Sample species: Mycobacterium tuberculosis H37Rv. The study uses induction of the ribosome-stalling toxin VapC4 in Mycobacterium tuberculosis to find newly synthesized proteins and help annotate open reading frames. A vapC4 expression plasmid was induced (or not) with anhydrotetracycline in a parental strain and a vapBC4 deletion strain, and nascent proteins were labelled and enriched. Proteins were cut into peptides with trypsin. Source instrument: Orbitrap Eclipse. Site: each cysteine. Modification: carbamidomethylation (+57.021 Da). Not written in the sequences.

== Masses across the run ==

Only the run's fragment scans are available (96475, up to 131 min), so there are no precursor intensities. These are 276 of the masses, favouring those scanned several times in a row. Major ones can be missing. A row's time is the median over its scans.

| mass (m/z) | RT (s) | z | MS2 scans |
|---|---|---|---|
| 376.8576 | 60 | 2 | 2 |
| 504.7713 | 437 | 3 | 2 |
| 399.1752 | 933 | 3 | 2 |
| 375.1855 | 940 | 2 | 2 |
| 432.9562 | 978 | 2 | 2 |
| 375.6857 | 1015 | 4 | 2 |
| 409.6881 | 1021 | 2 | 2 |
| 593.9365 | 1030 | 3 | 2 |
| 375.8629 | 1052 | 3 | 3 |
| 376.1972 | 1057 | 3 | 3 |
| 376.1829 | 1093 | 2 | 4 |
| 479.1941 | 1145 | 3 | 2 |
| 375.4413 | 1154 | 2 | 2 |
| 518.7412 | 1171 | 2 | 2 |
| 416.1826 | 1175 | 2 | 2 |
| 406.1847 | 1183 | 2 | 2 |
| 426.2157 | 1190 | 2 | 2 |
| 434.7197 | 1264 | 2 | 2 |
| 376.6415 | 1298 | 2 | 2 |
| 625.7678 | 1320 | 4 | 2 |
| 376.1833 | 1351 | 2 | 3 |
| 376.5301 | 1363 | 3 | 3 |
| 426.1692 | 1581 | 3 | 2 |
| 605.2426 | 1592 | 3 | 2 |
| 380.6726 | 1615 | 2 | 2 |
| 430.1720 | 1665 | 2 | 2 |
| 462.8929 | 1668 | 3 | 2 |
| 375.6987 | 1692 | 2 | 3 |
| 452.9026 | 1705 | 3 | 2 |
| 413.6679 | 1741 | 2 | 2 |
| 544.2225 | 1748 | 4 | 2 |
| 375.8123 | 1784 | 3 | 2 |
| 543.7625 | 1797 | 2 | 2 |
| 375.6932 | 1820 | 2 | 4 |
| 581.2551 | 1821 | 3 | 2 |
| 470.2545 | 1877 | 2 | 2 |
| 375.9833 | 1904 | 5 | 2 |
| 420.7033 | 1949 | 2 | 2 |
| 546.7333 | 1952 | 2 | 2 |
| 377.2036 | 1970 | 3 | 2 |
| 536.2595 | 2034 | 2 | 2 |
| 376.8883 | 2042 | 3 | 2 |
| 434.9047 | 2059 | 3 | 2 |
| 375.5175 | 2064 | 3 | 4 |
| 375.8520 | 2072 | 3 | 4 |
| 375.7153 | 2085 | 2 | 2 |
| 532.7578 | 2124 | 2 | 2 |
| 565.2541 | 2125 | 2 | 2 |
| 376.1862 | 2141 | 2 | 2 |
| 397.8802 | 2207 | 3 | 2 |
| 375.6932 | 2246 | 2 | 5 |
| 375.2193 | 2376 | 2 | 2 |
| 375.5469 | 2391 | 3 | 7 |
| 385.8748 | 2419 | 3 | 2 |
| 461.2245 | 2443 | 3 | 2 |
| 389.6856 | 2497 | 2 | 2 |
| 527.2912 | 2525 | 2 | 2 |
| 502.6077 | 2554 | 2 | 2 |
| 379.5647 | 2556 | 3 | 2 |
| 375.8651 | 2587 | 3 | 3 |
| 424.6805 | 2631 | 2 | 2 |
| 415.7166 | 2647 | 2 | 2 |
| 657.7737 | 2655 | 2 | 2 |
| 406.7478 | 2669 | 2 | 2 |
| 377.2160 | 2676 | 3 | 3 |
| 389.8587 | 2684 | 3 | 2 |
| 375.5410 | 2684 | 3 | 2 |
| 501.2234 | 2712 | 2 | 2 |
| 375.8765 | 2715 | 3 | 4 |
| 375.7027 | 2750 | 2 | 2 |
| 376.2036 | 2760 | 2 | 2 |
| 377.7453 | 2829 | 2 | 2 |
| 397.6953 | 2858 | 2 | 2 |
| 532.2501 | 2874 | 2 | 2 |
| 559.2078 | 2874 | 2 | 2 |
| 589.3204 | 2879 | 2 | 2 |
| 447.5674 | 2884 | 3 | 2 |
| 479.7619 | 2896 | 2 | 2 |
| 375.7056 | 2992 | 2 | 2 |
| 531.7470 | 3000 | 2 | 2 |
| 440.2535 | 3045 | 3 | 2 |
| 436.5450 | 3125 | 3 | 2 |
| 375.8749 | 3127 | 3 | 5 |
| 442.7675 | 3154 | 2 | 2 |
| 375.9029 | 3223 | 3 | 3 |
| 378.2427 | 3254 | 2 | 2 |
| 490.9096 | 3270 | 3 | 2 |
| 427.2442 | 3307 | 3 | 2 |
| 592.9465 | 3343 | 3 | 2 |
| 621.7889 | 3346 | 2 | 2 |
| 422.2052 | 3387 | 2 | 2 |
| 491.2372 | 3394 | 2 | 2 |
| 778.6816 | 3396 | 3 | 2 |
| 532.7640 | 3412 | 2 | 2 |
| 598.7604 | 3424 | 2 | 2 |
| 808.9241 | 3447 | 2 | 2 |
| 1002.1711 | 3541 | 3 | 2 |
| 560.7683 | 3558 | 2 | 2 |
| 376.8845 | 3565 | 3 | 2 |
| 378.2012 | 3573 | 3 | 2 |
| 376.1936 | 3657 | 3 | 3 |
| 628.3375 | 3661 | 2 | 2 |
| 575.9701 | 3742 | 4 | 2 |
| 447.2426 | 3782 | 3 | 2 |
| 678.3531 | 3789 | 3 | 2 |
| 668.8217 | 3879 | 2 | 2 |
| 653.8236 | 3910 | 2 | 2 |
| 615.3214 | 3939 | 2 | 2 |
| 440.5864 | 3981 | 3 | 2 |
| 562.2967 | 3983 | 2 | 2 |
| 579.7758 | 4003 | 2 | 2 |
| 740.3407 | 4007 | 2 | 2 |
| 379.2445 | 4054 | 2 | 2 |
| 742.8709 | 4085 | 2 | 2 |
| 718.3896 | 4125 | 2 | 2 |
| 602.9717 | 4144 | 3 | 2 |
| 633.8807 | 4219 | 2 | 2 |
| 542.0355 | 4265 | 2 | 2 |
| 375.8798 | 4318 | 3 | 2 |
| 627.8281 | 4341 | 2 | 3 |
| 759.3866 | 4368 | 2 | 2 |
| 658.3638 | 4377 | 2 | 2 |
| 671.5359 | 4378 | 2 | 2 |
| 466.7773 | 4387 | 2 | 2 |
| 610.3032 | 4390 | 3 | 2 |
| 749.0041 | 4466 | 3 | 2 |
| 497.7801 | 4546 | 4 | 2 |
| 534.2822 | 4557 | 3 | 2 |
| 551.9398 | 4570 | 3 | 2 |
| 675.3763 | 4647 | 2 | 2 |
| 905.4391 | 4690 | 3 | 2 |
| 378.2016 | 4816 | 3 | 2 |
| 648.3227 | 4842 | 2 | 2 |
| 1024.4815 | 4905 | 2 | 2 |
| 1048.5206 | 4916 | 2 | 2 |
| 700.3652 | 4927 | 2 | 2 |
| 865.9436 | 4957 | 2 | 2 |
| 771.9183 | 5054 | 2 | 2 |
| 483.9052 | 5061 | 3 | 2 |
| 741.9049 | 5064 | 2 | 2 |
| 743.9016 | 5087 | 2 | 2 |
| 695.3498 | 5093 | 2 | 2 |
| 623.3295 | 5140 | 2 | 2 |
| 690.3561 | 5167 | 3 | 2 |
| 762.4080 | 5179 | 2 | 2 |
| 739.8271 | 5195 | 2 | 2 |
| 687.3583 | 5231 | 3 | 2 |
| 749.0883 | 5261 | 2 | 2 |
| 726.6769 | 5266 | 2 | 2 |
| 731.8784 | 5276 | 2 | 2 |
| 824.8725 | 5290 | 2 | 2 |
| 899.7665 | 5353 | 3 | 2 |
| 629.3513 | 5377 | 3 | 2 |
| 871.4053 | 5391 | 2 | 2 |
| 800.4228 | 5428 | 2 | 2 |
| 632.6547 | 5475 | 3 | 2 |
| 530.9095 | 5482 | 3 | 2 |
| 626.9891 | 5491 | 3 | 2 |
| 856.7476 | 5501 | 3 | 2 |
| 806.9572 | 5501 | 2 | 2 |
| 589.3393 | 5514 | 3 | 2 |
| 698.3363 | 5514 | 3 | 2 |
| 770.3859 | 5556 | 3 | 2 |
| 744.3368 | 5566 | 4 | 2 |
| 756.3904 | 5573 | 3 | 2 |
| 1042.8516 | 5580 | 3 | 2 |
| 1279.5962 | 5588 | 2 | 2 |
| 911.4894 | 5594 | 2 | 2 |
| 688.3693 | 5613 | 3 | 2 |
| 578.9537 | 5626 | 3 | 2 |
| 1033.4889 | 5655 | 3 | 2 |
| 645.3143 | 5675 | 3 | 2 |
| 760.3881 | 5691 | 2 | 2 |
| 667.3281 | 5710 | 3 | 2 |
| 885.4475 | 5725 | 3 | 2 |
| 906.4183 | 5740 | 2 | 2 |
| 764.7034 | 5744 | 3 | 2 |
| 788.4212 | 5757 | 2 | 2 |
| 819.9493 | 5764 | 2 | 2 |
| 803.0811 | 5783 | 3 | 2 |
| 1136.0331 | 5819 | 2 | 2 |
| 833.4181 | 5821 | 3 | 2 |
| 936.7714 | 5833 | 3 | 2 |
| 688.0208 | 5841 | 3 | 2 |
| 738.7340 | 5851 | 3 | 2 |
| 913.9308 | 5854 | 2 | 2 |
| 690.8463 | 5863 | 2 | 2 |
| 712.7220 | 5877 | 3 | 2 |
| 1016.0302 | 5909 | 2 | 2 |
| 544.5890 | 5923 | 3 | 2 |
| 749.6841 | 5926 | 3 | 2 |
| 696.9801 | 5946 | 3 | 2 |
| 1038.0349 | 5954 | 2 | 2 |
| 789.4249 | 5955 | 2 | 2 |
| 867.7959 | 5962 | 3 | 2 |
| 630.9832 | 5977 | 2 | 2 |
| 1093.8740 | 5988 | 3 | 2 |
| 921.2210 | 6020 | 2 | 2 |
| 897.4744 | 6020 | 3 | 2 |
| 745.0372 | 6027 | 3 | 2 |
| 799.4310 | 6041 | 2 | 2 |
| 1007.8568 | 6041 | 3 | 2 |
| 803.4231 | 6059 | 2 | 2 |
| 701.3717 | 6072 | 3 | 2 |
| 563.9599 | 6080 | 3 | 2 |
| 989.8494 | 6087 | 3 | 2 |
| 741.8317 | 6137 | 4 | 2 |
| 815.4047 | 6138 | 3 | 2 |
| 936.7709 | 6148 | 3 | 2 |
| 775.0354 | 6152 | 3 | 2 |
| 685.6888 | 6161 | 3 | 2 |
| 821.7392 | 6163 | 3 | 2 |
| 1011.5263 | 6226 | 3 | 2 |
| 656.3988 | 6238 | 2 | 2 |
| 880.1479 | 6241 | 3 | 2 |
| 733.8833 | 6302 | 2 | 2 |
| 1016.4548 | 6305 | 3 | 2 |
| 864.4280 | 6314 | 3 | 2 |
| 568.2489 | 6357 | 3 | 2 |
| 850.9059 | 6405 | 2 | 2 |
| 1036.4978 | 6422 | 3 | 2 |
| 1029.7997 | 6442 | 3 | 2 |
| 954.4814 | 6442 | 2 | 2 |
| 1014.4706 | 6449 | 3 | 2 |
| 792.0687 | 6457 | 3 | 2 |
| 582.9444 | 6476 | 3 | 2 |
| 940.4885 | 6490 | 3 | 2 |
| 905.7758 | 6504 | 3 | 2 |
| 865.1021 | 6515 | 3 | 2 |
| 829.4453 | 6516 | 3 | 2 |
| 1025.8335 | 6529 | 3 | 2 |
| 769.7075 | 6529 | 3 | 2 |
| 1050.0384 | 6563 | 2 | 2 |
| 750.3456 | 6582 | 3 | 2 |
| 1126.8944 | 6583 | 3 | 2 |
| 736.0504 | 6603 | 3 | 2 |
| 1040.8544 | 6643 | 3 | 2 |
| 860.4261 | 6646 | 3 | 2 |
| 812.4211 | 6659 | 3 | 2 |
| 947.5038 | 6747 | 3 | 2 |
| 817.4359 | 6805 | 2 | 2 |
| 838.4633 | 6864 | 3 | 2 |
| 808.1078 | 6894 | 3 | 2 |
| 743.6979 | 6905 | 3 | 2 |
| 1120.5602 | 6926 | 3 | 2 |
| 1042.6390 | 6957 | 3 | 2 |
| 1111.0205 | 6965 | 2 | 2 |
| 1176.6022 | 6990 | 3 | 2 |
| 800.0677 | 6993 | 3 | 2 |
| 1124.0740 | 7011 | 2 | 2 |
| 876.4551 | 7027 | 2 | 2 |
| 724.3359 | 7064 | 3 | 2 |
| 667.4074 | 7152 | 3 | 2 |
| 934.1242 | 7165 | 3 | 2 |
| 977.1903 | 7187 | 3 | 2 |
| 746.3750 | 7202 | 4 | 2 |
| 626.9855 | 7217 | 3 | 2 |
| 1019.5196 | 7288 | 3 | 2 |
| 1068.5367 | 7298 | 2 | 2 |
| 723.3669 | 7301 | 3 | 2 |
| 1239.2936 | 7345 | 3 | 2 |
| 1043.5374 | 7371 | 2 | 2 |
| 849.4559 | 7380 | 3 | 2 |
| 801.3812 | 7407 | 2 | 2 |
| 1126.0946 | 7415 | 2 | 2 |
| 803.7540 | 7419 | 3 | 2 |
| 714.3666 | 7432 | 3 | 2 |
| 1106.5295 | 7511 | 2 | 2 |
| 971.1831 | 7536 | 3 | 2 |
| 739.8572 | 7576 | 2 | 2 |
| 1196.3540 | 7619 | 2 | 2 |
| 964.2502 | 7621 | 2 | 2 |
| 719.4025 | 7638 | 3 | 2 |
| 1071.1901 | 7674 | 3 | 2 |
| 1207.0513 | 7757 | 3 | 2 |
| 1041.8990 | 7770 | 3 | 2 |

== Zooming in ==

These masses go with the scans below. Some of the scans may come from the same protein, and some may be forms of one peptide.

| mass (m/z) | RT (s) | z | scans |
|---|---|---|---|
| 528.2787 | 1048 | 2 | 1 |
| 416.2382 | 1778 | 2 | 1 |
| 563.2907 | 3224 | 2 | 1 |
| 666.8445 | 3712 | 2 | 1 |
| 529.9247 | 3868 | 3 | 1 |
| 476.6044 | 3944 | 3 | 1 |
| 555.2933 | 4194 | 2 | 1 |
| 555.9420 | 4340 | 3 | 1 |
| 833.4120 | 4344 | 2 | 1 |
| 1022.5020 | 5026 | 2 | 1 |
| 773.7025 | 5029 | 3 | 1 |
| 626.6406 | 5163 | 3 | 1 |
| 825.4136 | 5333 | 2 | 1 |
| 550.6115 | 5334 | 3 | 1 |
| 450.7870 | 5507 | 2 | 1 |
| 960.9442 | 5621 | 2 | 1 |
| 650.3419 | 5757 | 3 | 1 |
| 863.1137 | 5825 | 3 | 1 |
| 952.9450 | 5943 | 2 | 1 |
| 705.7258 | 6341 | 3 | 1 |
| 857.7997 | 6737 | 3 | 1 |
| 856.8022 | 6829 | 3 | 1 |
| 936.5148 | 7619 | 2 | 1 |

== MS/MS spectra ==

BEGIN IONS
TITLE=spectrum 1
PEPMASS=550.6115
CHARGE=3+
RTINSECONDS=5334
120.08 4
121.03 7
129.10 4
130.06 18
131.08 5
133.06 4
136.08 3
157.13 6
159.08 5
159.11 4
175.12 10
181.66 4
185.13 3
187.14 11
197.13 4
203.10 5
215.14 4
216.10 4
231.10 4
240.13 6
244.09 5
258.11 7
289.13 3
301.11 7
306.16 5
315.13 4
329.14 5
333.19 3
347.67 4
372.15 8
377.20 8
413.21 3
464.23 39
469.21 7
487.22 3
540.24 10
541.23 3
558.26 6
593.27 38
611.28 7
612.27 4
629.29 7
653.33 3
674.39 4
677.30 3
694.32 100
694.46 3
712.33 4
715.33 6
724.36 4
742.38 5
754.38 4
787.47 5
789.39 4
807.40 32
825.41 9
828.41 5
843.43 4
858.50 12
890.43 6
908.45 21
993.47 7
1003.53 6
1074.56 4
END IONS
Candidates, best first:
#1 ASVNDAALTITESAMR (prob. 0.99)
Source protein: Acyl-CoA dehydrogenase fadE16 (ERS007681_00198, A0A654T4K6)
Interpreted peaks: {"131.08": "a2", "157.13": "AL-28 internal", "159.08": "b2", "175.12": "y1", "185.13": "AL internal", "187.14": "LT-28 internal", "197.13": "LT-18 internal", "203.10": "TE-28 internal", "215.14": "LT internal", "231.10": "TE internal", "240.13": "b3-18", "258.11": "DAA internal", "289.13": "y2-17", "301.11": "NDA internal", "306.16": "y2", "329.14": "VND internal", "347.67": "y6(2+)", "372.15": "NDAA internal", "377.20": "y3", "464.23": "y4", "469.21": "b5-18", "487.22": "b5", "540.24": "b6-18", "541.23": "b6-17", "558.26": "b6", "593.27": "y5", "611.28": "b7-18", "612.27": "b7-17", "629.29": "b7", "677.30": "y6-17", "694.32": "y6", "724.36": "b8-18", "742.38": "b8", "789.39": "y7-18", "807.40": "y7", "825.41": "b9-18", "843.43": "b9", "890.43": "y8-18", "908.45": "y8", "1003.53": "y9-18", "1074.56": "y10-18"}

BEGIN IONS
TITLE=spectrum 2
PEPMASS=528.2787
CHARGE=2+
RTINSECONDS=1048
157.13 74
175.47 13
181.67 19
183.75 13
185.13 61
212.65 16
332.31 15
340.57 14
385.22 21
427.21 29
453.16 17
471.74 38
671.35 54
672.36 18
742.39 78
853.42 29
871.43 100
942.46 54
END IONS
Candidates, best first:
#1 LAEASQAHTK (prob. 0.99)
Source protein: ATP synthase subunit b-delta (atpFH, P9WPV3)
Interpreted peaks: {"157.13": "a2", "185.13": "b2", "385.22": "y3", "427.21": "y8-18(2+)", "471.74": "y9(2+)", "671.35": "y6", "742.39": "y7", "853.42": "y8-18", "871.43": "y8", "942.46": "y9"}

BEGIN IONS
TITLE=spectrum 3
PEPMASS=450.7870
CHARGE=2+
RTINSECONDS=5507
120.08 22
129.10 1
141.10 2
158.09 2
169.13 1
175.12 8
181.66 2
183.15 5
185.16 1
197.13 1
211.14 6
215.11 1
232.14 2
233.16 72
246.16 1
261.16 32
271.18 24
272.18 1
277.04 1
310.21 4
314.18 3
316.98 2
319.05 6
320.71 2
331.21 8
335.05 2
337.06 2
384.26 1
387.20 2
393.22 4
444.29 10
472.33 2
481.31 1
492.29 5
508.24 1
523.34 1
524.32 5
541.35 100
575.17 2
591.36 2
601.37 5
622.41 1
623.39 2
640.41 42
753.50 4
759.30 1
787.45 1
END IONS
Candidates, best first:
#1 FIVPLVGR (prob. 0.99)
Source protein: ATP synthase subunit b-delta (atpFH, P9WPV3)
Interpreted peaks: {"120.08": "imm F", "158.09": "y1-17", "169.13": "VP-28 internal", "175.12": "y1", "183.15": "PL-28 internal", "197.13": "VP internal", "211.14": "PL internal", "215.11": "y2-17", "232.14": "y2", "233.16": "a2", "261.16": "b2", "271.18": "y5(2+)", "310.21": "IVP internal", "314.18": "y3-17", "320.71": "y6(2+)", "331.21": "y3", "444.29": "y4", "524.32": "y5-17", "541.35": "y5", "623.39": "y6-17", "640.41": "y6", "753.50": "y7"}

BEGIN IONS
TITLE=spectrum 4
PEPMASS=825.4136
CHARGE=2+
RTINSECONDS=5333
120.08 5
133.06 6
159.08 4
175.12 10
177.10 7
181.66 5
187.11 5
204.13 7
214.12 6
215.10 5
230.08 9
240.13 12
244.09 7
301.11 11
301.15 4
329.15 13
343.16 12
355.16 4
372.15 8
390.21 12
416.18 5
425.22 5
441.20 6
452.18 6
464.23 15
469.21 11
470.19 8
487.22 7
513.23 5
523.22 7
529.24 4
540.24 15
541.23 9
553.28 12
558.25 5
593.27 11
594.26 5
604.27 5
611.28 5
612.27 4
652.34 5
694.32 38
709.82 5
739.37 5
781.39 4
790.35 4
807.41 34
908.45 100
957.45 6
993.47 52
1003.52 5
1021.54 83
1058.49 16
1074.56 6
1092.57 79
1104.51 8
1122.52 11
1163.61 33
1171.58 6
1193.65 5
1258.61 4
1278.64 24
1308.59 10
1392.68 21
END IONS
Same neutral mass as scan 1, at another charge and at about the same time. The peaks in common include scan 1's b5, b6, y1, y4, y5, y6, y7 and y8.
Candidates, best first:
#1 ASVNDAALTITESAMR (prob. 0.99)
Source protein: Acyl-CoA dehydrogenase fadE16 (ERS007681_00198, A0A654T4K6)
Interpreted peaks: {"159.08": "b2", "175.12": "y1", "187.11": "SV internal", "214.12": "VN internal", "230.08": "ND internal", "240.13": "b3-18", "301.11": "NDA internal", "301.15": "SVN internal", "329.15": "VND internal", "355.16": "b4-17", "372.15": "NDAA internal", "416.18": "SVND internal", "464.23": "y4", "469.21": "b5-18", "470.19": "b5-17", "487.22": "b5", "540.24": "b6-18", "541.23": "b6-17", "558.25": "b6", "593.27": "y5", "611.28": "b7-18", "612.27": "b7-17", "694.32": "y6", "781.39": "y15-17(2+)", "807.41": "y7", "908.45": "y8", "1003.52": "y9-18", "1021.54": "y9", "1074.56": "y10-18", "1092.57": "y10", "1163.61": "y11", "1278.64": "y12", "1392.68": "y13"}
Probably mixed in: VDQWEPDEVYWGK (2+), giving y2 204.13, b2 215.10, b3 343.16, y3 390.21, b4 529.24, y4 553.28, y8 993.47, y9 1122.52, y10 1308.59

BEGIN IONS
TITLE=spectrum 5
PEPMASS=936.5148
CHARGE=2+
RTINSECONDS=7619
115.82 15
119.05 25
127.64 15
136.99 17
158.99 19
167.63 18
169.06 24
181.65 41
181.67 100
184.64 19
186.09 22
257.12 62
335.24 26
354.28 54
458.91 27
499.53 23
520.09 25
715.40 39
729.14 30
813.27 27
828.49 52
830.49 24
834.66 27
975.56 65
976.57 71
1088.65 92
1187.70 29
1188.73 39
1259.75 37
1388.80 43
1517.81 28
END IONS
Candidates, best first:
#1 GQAVEEAVLFLAEVAVAR (prob. 0.90)
Source protein: ATP synthase subunit b-delta (atpFH, P9WPV3)
Interpreted peaks: {"169.06": "b2-17", "186.09": "b2", "257.12": "b3", "715.40": "y7", "828.49": "y8", "975.56": "y9", "976.57": "y9+i", "1088.65": "y10", "1187.70": "y11"}

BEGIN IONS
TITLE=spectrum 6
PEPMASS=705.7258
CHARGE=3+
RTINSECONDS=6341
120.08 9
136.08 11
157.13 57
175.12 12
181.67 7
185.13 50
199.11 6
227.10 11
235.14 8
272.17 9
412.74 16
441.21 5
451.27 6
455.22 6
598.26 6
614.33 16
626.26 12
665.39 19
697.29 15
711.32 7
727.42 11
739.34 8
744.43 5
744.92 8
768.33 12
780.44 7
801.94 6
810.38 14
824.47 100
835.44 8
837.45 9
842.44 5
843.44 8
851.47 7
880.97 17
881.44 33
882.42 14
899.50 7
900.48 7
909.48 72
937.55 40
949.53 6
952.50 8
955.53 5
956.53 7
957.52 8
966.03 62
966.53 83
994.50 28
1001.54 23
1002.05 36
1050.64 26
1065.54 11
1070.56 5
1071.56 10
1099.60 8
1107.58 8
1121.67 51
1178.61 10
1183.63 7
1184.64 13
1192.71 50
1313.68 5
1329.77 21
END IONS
Candidates, best first:
#1 LALGSADSAHAAILPLYYLR (prob. 0.99)
Source protein: Acyl-CoA dehydrogenase fadE16 (ERS007681_00198, A0A654T4K6)
Interpreted peaks: {"136.08": "imm Y", "157.13": "a2", "175.12": "y1", "185.13": "b2", "412.74": "y6(2+)", "451.27": "y3", "614.33": "y4", "665.39": "y11(2+)", "727.42": "y5", "744.43": "y13(2+)", "744.92": "y13(2+)+i", "801.94": "y14(2+)", "824.47": "y6", "837.45": "y15(2+)", "880.97": "y16(2+)", "900.48": "y17-18(2+)", "909.48": "y17(2+)", "937.55": "y7", "957.52": "y18-17(2+)", "966.03": "y18(2+)", "966.53": "y18(2+)+i", "994.50": "b11", "1001.54": "y19(2+)", "1002.05": "y19(2+)+i", "1050.64": "y8", "1065.54": "b12", "1121.67": "y9", "1178.61": "b13", "1192.71": "y10", "1329.77": "y11"}

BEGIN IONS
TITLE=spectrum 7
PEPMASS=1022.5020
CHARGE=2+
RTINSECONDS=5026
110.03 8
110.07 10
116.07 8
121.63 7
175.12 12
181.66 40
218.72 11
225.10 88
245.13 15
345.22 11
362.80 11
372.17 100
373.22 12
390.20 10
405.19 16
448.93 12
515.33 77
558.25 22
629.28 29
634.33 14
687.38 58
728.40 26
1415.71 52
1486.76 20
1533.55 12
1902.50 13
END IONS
Candidates, best first:
#1 SHFWAPVSTASADGDGIAVR (prob. 0.90)
Source protein: Acyl-CoA dehydrogenase fadE16 (ERS007681_00198, A0A654T4K6)
Interpreted peaks: {"110.07": "imm H", "175.12": "y1", "225.10": "b2", "345.22": "y3", "372.17": "b3", "405.19": "FWA internal", "515.33": "y5", "558.25": "b4", "629.28": "b5", "687.38": "y7", "1415.71": "y15", "1486.76": "y16"}

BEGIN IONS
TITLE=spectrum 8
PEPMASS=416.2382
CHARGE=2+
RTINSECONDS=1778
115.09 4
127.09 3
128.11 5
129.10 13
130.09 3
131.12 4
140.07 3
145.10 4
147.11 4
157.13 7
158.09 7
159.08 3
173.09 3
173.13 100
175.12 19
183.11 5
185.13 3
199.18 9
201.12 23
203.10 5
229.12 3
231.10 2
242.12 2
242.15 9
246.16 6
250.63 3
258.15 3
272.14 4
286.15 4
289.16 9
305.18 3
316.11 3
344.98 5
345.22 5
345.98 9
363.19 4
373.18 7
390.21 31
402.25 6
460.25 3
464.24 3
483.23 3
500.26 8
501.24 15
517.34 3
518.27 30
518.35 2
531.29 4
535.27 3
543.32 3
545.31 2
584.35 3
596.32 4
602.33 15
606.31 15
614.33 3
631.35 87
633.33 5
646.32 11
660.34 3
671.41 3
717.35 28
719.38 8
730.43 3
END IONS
Candidates, best first:
#1 TVLQTGGR (prob. 0.99)
Source protein: Acyl-CoA dehydrogenase fadE16 (ERS007681_00198, A0A654T4K6)
Interpreted peaks: {"158.09": "y1-17", "159.08": "TG internal", "173.13": "a2", "175.12": "y1", "183.11": "b2-18", "201.12": "b2", "242.15": "LQ internal", "250.63": "y5-18(2+)", "272.14": "y3-17", "289.16": "y3", "373.18": "y4-17", "390.21": "y4", "500.26": "y5-18", "501.24": "y5-17", "518.27": "y5", "543.32": "b5", "614.33": "y6-17", "631.35": "y6"}
Probably mixed in: ILAATSEK (2+), giving y1 147.11, y3 363.19, y4 464.24, y5 535.27, y6 606.31

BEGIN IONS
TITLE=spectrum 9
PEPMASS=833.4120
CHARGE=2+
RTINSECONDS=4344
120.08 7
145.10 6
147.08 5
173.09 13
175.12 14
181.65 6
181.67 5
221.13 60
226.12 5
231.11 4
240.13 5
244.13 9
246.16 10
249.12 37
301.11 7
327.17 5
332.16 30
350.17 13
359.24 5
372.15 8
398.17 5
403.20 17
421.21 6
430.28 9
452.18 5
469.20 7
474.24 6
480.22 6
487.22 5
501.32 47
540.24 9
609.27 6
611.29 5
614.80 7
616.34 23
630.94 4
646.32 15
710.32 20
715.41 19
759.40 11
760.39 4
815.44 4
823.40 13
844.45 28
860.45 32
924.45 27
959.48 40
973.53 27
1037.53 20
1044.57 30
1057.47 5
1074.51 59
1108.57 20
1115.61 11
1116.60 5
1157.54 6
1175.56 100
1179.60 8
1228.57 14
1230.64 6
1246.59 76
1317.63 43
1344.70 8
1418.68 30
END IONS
Compared with scan 1, this peptide measures about 16.00 Da heavier. Shared peaks include scan 1's b5 and y1. Moved by the same mass: that scan's y4 to 480.22, y5 to 609.27, y6 to 710.32, y7 to 823.40, y8 to 924.45.
Candidates, best first:
#1 ASVNDAALTITESAM(ox)R (prob. 0.90)
Source protein: Acyl-CoA dehydrogenase fadE16 (ERS007681_00198, A0A654T4K6)
Interpreted peaks: {"175.12": "y1", "240.13": "b3-18", "469.20": "b5-18", "480.22": "y4", "487.22": "b5", "540.24": "b6-18", "609.27": "y5", "646.32": "y6-64", "710.32": "y6", "759.40": "y7-64", "823.40": "y7", "860.45": "y8-64", "924.45": "y8", "973.53": "y9-64", "1037.53": "y9", "1044.57": "y10-64", "1108.57": "y10", "1115.61": "y11-64", "1179.60": "y11", "1230.64": "y12-64"}

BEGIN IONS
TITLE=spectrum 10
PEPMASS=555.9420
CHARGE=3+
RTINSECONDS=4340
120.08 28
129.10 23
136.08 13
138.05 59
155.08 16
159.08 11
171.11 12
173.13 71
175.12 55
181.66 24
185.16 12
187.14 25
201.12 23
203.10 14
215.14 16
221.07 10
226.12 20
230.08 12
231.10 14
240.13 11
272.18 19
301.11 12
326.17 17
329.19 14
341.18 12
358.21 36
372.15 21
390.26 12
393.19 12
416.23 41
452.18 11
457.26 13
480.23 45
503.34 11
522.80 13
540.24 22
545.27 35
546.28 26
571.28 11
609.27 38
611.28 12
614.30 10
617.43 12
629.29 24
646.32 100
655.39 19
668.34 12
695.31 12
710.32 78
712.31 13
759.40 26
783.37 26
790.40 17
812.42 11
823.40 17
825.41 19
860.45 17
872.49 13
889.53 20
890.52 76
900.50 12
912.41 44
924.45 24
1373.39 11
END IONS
The same neutral mass as scan 9, at another charge and at about the same time. The peaks in common include scan 9's y1, y4, y5, y6, y7 and y8.
Candidates, best first:
#1 ASVNDAALTITESAM(ox)R (prob. 0.99)
Source protein: Acyl-CoA dehydrogenase fadE16 (ERS007681_00198, A0A654T4K6)
Interpreted peaks: {"159.08": "b2", "175.12": "y1", "240.13": "b3-18", "301.11": "NDA internal", "329.19": "y3-64", "372.15": "NDAA internal", "393.19": "y3", "416.23": "y4-64", "480.23": "y4", "540.24": "b6-18", "545.27": "y5-64", "546.28": "y10-17(2+)", "609.27": "y5", "611.28": "b7-18", "629.29": "b7", "646.32": "y6-64", "710.32": "y6", "759.40": "y7-64", "823.40": "y7", "825.41": "b9-18", "860.45": "y8-64", "924.45": "y8"}
Probably mixed in: SLEDYFPNK (2+), giving b2 201.12, y3 358.21, y5 668.34, y6 783.37, y7 912.41

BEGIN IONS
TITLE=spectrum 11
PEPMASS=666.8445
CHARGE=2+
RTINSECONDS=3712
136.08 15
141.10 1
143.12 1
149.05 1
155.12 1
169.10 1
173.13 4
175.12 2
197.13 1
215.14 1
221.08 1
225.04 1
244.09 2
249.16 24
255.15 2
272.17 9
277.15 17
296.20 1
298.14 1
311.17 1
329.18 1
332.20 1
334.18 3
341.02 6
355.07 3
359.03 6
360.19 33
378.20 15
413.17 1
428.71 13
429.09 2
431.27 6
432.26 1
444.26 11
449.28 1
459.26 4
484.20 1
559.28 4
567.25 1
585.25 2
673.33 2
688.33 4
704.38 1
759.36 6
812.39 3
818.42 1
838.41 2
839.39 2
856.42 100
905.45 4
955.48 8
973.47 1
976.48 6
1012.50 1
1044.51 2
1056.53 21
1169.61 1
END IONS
Candidates, best first:
#1 YLTVPAEDATPR (prob. 0.99)
Source protein: ATP synthase subunit b-delta (atpFH, P9WPV3)
Interpreted peaks: {"136.08": "imm Y", "141.10": "PA-28 internal", "169.10": "PA internal", "175.12": "y1", "197.13": "VP internal", "215.14": "LT internal", "249.16": "a2", "255.15": "y2-17", "272.17": "y2", "277.15": "b2", "298.14": "PAE internal", "360.19": "b3-18", "378.20": "b3", "413.17": "PAED internal", "428.71": "y8(2+)", "444.26": "y4", "459.26": "b4-18", "484.20": "PAEDA internal", "559.28": "y5", "585.25": "PAEDAT internal", "688.33": "y6", "759.36": "y7", "838.41": "y8-18", "839.39": "y8-17", "856.42": "y8", "955.48": "y9", "1056.53": "y10", "1169.61": "y11"}

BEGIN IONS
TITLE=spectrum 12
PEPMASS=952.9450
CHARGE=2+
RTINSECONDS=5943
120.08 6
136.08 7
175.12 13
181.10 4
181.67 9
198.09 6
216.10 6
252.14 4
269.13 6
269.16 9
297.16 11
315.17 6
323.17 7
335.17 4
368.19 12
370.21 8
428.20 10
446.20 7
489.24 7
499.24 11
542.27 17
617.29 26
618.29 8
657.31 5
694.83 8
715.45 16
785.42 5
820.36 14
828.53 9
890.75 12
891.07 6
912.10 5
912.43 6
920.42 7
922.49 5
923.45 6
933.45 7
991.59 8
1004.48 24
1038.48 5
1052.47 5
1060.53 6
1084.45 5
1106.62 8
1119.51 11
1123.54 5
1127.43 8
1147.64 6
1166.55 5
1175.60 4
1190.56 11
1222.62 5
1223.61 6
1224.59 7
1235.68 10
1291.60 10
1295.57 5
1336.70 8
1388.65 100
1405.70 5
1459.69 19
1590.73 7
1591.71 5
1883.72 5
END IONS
Candidates, best first:
#1 AGSVMAPTADALYDFYGR (prob. 0.99)
Source protein: Acyl-CoA dehydrogenase fadE16 (ERS007681_00198, A0A654T4K6)
Interpreted peaks: {"120.08": "imm F", "136.08": "imm Y", "175.12": "y1", "198.09": "b3-18", "216.10": "b3", "297.16": "b4-18", "315.17": "b4", "428.20": "b5-18", "446.20": "b5", "499.24": "b6-18", "542.27": "y4", "657.31": "y5", "694.83": "y12(2+)", "820.36": "y6", "933.45": "y7", "1004.48": "y8", "1119.51": "y9", "1190.56": "y10", "1291.60": "y11", "1388.65": "y12", "1459.69": "y13", "1590.73": "y14"}

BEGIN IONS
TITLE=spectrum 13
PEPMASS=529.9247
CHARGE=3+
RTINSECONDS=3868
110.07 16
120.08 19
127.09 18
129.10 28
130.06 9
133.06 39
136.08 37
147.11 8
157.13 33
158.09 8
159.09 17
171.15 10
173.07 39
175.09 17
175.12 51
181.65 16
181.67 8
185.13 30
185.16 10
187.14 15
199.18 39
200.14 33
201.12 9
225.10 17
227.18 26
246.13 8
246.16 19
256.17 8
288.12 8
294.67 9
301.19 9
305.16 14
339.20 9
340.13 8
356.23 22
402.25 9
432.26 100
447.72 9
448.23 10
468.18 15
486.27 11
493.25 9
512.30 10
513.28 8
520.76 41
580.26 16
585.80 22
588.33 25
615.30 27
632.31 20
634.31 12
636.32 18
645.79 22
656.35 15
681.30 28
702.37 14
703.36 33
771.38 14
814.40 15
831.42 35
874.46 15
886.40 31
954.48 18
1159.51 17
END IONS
Candidates, best first:
#1 LLAMSWDDSEHRK (prob. 0.99)
Source protein: Acyl-CoA dehydrogenase fadE16 (ERS007681_00198, A0A654T4K6)
Interpreted peaks: {"110.07": "imm H", "129.10": "y1-18", "147.11": "y1", "159.09": "imm W", "199.18": "a2", "227.18": "b2", "580.26": "y9(2+)", "645.79": "y10(2+)", "656.35": "y5", "681.30": "y11(2+)", "702.37": "b6", "771.38": "y6", "886.40": "y7", "1159.51": "y9"}

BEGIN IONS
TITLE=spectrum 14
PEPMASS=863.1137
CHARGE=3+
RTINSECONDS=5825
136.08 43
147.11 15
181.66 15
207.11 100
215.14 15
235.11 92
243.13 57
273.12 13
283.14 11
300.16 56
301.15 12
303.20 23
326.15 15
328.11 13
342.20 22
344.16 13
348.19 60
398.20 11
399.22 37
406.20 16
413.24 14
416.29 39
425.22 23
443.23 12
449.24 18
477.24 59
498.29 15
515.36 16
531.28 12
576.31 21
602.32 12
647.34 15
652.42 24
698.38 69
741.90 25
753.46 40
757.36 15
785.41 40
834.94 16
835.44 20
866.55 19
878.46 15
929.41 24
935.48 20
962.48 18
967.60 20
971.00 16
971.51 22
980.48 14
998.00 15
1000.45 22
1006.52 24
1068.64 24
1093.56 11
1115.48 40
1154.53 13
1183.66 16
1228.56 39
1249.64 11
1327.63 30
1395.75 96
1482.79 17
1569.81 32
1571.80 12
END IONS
Candidates, best first:
#1 AYLEVAANSVSSPDDTTLTHVLGVK (prob. 0.99)
Source protein: Acyl-CoA dehydrogenase fadE16 (ERS007681_00198, A0A654T4K6)
Interpreted peaks: {"136.08": "imm Y", "147.11": "y1", "207.11": "a2", "215.14": "TL internal", "235.11": "b2", "243.13": "LE internal", "273.12": "ANS internal", "283.14": "NSV-18 internal", "301.15": "NSV internal", "303.20": "y3", "328.11": "PDD internal", "342.20": "LEV internal", "344.16": "AANS internal", "348.19": "b3", "406.20": "YLE internal", "413.24": "LEVA internal", "416.29": "y4", "449.24": "a4", "477.24": "b4", "515.36": "y5", "576.31": "b5", "647.34": "b6", "652.42": "y6", "698.38": "y13(2+)", "741.90": "y14(2+)", "753.46": "y7", "785.41": "y15(2+)", "866.55": "y8", "878.46": "y17(2+)", "935.48": "y18(2+)", "962.48": "y19-17(2+)", "967.60": "y9", "971.00": "y19(2+)", "971.51": "y19(2+)+i", "998.00": "y20-17(2+)", "1006.52": "y20(2+)", "1068.64": "y10", "1183.66": "y11", "1249.64": "y24-18(2+)", "1395.75": "y13", "1482.79": "y14", "1569.81": "y15"}
Probably mixed in: DALVVIDAGDFGSYAGR (2+), giving b3 300.16, b4 399.22, b5 498.29, y7 757.36, y9 929.41, y10 1000.45, y11 1115.48, y12 1228.56, y13 1327.63

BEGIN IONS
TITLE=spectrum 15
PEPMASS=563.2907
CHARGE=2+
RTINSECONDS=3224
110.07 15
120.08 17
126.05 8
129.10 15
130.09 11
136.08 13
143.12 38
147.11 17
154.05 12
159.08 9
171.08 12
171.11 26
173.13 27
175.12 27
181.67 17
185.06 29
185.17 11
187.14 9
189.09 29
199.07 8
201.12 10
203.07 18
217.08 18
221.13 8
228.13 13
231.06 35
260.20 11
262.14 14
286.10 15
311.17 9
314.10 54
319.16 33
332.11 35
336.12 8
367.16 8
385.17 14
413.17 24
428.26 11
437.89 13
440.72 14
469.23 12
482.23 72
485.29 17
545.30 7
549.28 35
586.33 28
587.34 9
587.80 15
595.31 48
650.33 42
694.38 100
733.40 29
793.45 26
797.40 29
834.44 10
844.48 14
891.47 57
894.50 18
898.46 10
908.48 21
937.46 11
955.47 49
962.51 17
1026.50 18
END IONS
Candidates, best first:
#1 VAGTFTGM(ox)GLR (prob. 0.99)
Source protein: Acyl-CoA dehydrogenase fadE16 (ERS007681_00198, A0A654T4K6)
Interpreted peaks: {"120.08": "imm F", "143.12": "a2", "171.11": "b2", "175.12": "y1", "228.13": "b3", "311.17": "b4-18", "428.26": "y4-64", "440.72": "y8-18(2+)", "469.23": "y9-18(2+)", "485.29": "y5-64", "549.28": "y5", "586.33": "y6-64", "650.33": "y6", "733.40": "y7-64", "797.40": "y7", "834.44": "y8-64", "891.47": "y9-64", "937.46": "y9-18", "955.47": "y9", "962.51": "y10-64", "1026.50": "y10"}
Probably mixed in: DDTVVIYGDK (2+), giving y1 147.11, b2 231.06, y2 262.14, y3 319.16, b3 332.11, y4 482.23, y5 595.31, y6 694.38, y7 793.45

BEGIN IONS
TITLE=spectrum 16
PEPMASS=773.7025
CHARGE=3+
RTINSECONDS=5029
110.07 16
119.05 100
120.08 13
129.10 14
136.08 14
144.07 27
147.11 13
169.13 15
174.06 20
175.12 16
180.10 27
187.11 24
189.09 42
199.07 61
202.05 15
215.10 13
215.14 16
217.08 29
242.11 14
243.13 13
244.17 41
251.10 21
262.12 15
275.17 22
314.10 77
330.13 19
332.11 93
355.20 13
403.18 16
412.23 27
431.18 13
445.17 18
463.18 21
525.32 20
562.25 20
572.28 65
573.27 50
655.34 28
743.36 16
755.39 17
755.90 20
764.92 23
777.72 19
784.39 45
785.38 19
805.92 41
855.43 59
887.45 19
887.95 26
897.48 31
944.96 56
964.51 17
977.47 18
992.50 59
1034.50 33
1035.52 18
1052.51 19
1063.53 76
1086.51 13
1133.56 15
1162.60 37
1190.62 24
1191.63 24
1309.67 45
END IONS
Candidates, best first:
#1 DTDVDYTTVFVAHAGSDLHGAK (prob. 0.99)
Source protein: Acyl-CoA dehydrogenase fadE16 (ERS007681_00198, A0A654T4K6)
Interpreted peaks: {"110.07": "imm H", "120.08": "imm F", "129.10": "y1-18", "136.08": "imm Y", "147.11": "y1", "187.11": "DV-28 internal", "189.09": "a2", "199.07": "b2-18", "215.10": "DV internal", "217.08": "b2", "275.17": "y3", "314.10": "b3-18", "330.13": "DVD internal", "332.11": "b3", "403.18": "a4", "412.23": "y4", "431.18": "b4", "525.32": "y5", "655.34": "y13(2+)", "755.39": "y15(2+)", "755.90": "y15(2+)+i", "784.39": "y8", "805.92": "y16(2+)", "855.43": "y9", "887.45": "y17(2+)", "887.95": "y17(2+)+i", "944.96": "y18(2+)", "992.50": "y10", "1063.53": "y11", "1162.60": "y12", "1309.67": "y13"}

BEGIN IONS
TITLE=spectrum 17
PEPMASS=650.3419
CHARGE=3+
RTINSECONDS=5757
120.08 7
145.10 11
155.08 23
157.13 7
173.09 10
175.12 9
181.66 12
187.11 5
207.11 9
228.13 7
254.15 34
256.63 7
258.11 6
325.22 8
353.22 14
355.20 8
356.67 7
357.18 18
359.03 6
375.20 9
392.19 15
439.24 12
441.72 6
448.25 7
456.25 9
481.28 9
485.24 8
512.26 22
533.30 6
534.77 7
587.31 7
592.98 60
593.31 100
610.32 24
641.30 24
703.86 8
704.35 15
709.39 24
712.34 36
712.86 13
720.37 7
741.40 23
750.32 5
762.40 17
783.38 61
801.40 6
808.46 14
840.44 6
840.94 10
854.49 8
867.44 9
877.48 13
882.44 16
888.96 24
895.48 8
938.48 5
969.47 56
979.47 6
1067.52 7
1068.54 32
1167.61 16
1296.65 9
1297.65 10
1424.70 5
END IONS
Candidates, best first:
#1 ATPGVVQEVVSVAAEHAER (prob. 0.99)
Source protein: Acyl-CoA dehydrogenase fadE16 (ERS007681_00198, A0A654T4K6)
Interpreted peaks: {"145.10": "a2", "155.08": "b2-18", "173.09": "b2", "175.12": "y1", "187.11": "VS internal", "228.13": "VQ internal", "254.15": "PGV internal", "256.63": "y4(2+)", "258.11": "QE internal", "353.22": "PGVV internal", "355.20": "TPGV internal", "356.67": "y6(2+)", "357.18": "VQE internal", "375.20": "y3", "392.19": "y7(2+)", "441.72": "y8(2+)", "456.25": "VVQE internal", "481.28": "PGVVQ internal", "485.24": "y9(2+)", "512.26": "y4", "534.77": "y10(2+)", "592.98": "y17(3+)", "593.31": "y17(3+)+i", "610.32": "PGVVQE internal", "641.30": "y5", "703.86": "y13-18(2+)", "704.35": "y13-17(2+)", "712.34": "y6", "712.86": "y13(2+)", "762.40": "y14(2+)", "783.38": "y7", "840.44": "y16(2+)", "840.94": "y16(2+)+i", "882.44": "y8", "888.96": "y17(2+)", "969.47": "y9", "1068.54": "y10", "1167.61": "y11", "1296.65": "y12", "1297.65": "y12+i", "1424.70": "y13"}

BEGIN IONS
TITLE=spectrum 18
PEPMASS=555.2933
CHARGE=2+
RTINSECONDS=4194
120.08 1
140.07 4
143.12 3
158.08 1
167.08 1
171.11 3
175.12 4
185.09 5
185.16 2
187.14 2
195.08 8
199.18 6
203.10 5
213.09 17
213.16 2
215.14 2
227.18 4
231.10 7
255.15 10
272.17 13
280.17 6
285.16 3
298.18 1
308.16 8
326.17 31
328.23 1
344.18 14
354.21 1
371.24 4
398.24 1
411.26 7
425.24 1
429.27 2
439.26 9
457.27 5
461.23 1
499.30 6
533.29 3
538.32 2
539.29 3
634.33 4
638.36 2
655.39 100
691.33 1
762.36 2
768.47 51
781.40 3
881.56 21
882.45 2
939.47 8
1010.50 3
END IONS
Against scan 15, this peptide measures about 15.99 Da lighter. Recurring here: that scan's b2 and y1. Shifted by that mass: scan 15's y5 to 533.29, y6 to 634.33, y7 to 781.40, y9 to 939.47, y10 to 1010.50.
Candidates, best first:
#1 VAGTFTGMGLR (prob. 0.90)
Source protein: Acyl-CoA dehydrogenase fadE16 (ERS007681_00198, A0A654T4K6)
Interpreted peaks: {"120.08": "imm F", "143.12": "a2", "171.11": "b2", "175.12": "y1", "461.23": "y9-18(2+)", "533.29": "y5", "634.33": "y6", "781.40": "y7", "882.45": "y8", "939.47": "y9", "1010.50": "y10"}

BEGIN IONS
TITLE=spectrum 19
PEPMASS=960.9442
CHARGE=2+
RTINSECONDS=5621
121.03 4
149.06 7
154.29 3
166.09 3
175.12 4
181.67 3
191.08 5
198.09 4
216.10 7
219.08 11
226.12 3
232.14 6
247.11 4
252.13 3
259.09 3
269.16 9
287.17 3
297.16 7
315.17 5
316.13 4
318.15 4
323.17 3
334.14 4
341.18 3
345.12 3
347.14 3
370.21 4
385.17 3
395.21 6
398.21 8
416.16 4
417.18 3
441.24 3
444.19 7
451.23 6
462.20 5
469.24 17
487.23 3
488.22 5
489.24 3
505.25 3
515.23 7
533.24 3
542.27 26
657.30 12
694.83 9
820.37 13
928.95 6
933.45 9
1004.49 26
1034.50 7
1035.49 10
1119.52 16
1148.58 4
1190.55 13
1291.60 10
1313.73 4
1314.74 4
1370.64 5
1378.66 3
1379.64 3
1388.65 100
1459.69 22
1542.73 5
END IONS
Against scan 12, this peptide measures about 16.00 Da heavier. Shared peaks include that scan's y7, y8, y9, y10, y11, y12, y12(2+) and y13. Moved by the same mass: that scan's b5 to 462.20.
Candidates, best first:
#1 AGSVM(ox)APTADALYDFYGR (prob. 0.99)
Source protein: Acyl-CoA dehydrogenase fadE16 (ERS007681_00198, A0A654T4K6)
Interpreted peaks: {"175.12": "y1", "191.08": "M(ox)A-28 internal", "198.09": "b3-18", "216.10": "b3", "219.08": "M(ox)A internal", "232.14": "y2", "247.11": "VM(ox) internal", "287.17": "a4", "297.16": "b4-18", "315.17": "b4", "316.13": "M(ox)AP internal", "318.15": "VM(ox)A internal", "334.14": "SVM(ox) internal", "341.18": "APTA internal", "385.17": "PTAD internal", "395.21": "y3", "398.21": "b5-64", "417.18": "M(ox)APT internal", "444.19": "b5-18", "462.20": "b5", "469.24": "b6-64", "505.25": "a6", "515.23": "b6-18", "533.24": "b6", "542.27": "y4", "657.30": "y5", "694.83": "y12(2+)", "820.37": "y6", "928.95": "p-64(2+)", "933.45": "y7", "1004.49": "y8", "1119.52": "y9", "1190.55": "y10", "1291.60": "y11", "1370.64": "y12-18", "1388.65": "y12", "1459.69": "y13", "1542.73": "y14-64"}

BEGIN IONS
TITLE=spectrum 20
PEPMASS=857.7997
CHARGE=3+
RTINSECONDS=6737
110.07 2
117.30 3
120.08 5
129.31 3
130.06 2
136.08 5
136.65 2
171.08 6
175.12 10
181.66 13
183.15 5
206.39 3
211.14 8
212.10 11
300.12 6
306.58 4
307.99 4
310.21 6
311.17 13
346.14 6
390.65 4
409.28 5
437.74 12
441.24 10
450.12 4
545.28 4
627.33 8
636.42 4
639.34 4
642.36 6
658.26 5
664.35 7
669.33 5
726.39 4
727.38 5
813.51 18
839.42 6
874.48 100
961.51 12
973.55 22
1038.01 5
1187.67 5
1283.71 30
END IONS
Candidates, best first:
#1 STEPLVVGAVAYTPNVVPIW(kyn)EGIR (prob. 0.35)
#2 anything else (prob. 0.65)
Source protein: Acyl-CoA dehydrogenase fadE16 (ERS007681_00198, A0A654T4K6), if the peptide is right
Interpreted peaks: {"136.08": "imm Y", "171.08": "b2-18", "175.12": "y1", "183.15": "PL-28 internal", "211.14": "PL internal", "212.10": "PN internal", "300.12": "b3-18", "310.21": "PLV internal", "311.17": "PNV internal", "409.28": "PLVV internal", "437.74": "y7(2+)", "441.24": "TEPL internal", "627.33": "b6", "642.36": "y11(2+)", "664.35": "y5", "726.39": "b7", "874.48": "y7", "973.55": "y8", "1283.71": "y11"}

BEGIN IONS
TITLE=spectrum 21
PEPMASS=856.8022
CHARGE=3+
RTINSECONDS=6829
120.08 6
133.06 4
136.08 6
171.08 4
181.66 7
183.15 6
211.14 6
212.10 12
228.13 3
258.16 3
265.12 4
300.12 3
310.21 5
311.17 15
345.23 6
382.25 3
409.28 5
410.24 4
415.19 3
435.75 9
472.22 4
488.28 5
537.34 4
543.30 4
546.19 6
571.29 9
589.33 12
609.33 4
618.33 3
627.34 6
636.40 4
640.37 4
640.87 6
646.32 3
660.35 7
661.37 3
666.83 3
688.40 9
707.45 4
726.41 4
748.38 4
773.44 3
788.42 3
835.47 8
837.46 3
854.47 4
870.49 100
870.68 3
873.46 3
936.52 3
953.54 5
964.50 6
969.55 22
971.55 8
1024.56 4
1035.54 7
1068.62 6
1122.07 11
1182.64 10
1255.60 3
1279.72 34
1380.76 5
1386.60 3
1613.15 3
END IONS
Candidates, best first:
#1 STEPLVVGAVAYTPNVVPIWEGIR picked at isotope +1 (prob. 0.99)
Source protein: Acyl-CoA dehydrogenase fadE16 (ERS007681_00198, A0A654T4K6)
Interpreted peaks: {"136.08": "imm Y", "171.08": "b2-18", "183.15": "PL-28 internal", "211.14": "PL internal", "212.10": "PN internal", "265.12": "YT internal", "300.12": "b3-18", "310.21": "PLV internal", "311.17": "PNV internal", "345.23": "y3", "409.28": "PLVV internal", "410.24": "PNVV internal", "435.75": "y7(2+)", "537.34": "PLVVGA internal", "609.33": "b6-18", "627.34": "b6", "640.37": "y11(2+)", "640.87": "y11(2+)+i", "660.35": "y5", "726.41": "b7", "773.44": "y6", "854.47": "b9", "870.49": "y7", "953.54": "b10", "969.55": "y8", "1024.56": "b11", "1068.62": "y9", "1279.72": "y11", "1380.76": "y12"}

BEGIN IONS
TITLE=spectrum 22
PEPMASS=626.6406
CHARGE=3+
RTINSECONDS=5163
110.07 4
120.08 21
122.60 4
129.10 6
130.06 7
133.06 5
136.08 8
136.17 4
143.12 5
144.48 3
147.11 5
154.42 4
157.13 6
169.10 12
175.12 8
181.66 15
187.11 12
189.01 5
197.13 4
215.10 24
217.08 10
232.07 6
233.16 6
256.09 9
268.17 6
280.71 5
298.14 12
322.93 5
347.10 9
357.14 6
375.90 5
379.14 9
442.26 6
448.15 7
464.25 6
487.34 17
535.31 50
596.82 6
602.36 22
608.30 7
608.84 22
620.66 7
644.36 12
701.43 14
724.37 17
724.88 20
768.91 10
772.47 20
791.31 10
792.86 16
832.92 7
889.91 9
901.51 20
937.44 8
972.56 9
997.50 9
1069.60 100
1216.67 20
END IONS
Candidates, best first:
#1 VDTDCAFPAEAVDALRK (prob. 0.99)
Source protein: Acyl-CoA dehydrogenase fadE16 (ERS007681_00198, A0A654T4K6)
Interpreted peaks: {"120.08": "imm F", "129.10": "y1-18", "147.11": "y1", "169.10": "PA internal", "187.11": "a2", "215.10": "b2", "217.08": "DT internal", "232.07": "CA internal", "298.14": "b3-18", "379.14": "CAF internal", "448.15": "TDCA internal", "487.34": "y4", "535.31": "y10(2+)", "602.36": "y5", "608.84": "y11(2+)", "644.36": "y12(2+)", "701.43": "y6", "724.37": "y13(2+)", "724.88": "y13(2+)+i", "772.47": "y7", "791.31": "b7-18", "901.51": "y8", "972.56": "y9", "1069.60": "y10", "1216.67": "y11"}

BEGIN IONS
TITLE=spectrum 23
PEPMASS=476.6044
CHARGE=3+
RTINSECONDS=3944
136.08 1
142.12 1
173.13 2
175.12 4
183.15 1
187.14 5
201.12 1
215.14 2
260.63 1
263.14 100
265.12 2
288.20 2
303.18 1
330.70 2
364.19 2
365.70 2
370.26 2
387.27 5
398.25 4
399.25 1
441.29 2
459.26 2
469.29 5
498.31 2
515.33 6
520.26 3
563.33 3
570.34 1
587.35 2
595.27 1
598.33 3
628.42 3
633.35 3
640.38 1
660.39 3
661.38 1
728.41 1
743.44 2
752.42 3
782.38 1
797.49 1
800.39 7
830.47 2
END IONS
Candidates, best first:
#1 RAGIAESDLQVIR (prob. 0.99)
Source protein: Acyl-CoA dehydrogenase fadE16 (ERS007681_00198, A0A654T4K6)
Interpreted peaks: {"175.12": "y1", "288.20": "y2", "370.26": "a4", "387.27": "y3", "398.25": "b4", "441.29": "a5", "469.29": "b5", "498.31": "y4-17", "515.33": "y4", "570.34": "a6", "598.33": "b6", "628.42": "y5", "743.44": "y6", "782.38": "b8-18", "800.39": "b8", "830.47": "y7"}
Probably mixed in: HRPEIPIGVNIGK (3+), giving b4 520.26, y6 587.35, b5 633.35, y8 797.49

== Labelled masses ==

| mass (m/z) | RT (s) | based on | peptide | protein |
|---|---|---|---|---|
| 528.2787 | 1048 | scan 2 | LAEASQAHTK | atpFH |
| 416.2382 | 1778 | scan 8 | TVLQTGGR | Acyl-CoA dehydrogenase fadE16 (A0A654T4K6) |
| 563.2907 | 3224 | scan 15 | VAGTFTGM(ox)GLR | Acyl-CoA dehydrogenase fadE16 (A0A654T4K6) |
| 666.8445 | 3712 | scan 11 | YLTVPAEDATPR | atpFH |
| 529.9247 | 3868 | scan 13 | LLAMSWDDSEHRK | Acyl-CoA dehydrogenase fadE16 (A0A654T4K6) |
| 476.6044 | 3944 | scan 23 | RAGIAESDLQVIR | Acyl-CoA dehydrogenase fadE16 (A0A654T4K6) |
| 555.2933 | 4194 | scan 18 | VAGTFTGMGLR | Acyl-CoA dehydrogenase fadE16 (A0A654T4K6) |
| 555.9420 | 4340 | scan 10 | ASVNDAALTITESAM(ox)R | Acyl-CoA dehydrogenase fadE16 (A0A654T4K6) |
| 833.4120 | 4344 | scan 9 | ASVNDAALTITESAM(ox)R | Acyl-CoA dehydrogenase fadE16 (A0A654T4K6) |
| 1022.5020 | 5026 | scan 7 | SHFWAPVSTASADGDGIAVR | Acyl-CoA dehydrogenase fadE16 (A0A654T4K6) |
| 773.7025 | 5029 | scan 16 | DTDVDYTTVFVAHAGSDLHGAK | Acyl-CoA dehydrogenase fadE16 (A0A654T4K6) |
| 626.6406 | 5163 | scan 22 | VDTDCAFPAEAVDALRK | Acyl-CoA dehydrogenase fadE16 (A0A654T4K6) |
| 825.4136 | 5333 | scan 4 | ASVNDAALTITESAMR | Acyl-CoA dehydrogenase fadE16 (A0A654T4K6) |
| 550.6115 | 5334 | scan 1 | ASVNDAALTITESAMR | Acyl-CoA dehydrogenase fadE16 (A0A654T4K6) |
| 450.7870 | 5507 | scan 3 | FIVPLVGR | atpFH |
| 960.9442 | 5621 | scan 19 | AGSVM(ox)APTADALYDFYGR | Acyl-CoA dehydrogenase fadE16 (A0A654T4K6) |
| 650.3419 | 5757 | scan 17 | ATPGVVQEVVSVAAEHAER | Acyl-CoA dehydrogenase fadE16 (A0A654T4K6) |
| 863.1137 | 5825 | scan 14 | AYLEVAANSVSSPDDTTLTHVLGVK | Acyl-CoA dehydrogenase fadE16 (A0A654T4K6) |
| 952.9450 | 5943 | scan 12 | AGSVMAPTADALYDFYGR | Acyl-CoA dehydrogenase fadE16 (A0A654T4K6) |
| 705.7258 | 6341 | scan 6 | LALGSADSAHAAILPLYYLR | Acyl-CoA dehydrogenase fadE16 (A0A654T4K6) |
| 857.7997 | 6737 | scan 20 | STEPLVVGAVAYTPNVVPIW(kyn)EGIR (only a guess) | Acyl-CoA dehydrogenase fadE16 (A0A654T4K6), if the peptide is right |
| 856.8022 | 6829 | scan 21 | STEPLVVGAVAYTPNVVPIWEGIR picked at isotope +1 | Acyl-CoA dehydrogenase fadE16 (A0A654T4K6) |
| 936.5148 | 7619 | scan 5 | GQAVEEAVLFLAEVAVAR | atpFH |

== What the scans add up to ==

- Scans 1, 4, 6, 7, 8, 9, 10, 12, 13, 14, 15, 16, 17, 18, 19, 21, 22 and 23: 13 peptides of Acyl-CoA dehydrogenase fadE16 (ERS007681_00198, A0A654T4K6). These scans cover residues 2-37, 120-139, 182-192, 286-326, 348-365, 377-400, 446-453, 461-482, 489-521 and 603-615 of its 649 residues. Scan 20 may belong here too.
- Scans 2, 3, 5 and 11: 4 peptides of ATP synthase subunit b-delta (atpFH, P9WPV3). These scans cover residues 21-28, 51-60, 222-233 and 355-372 of its 446 residues.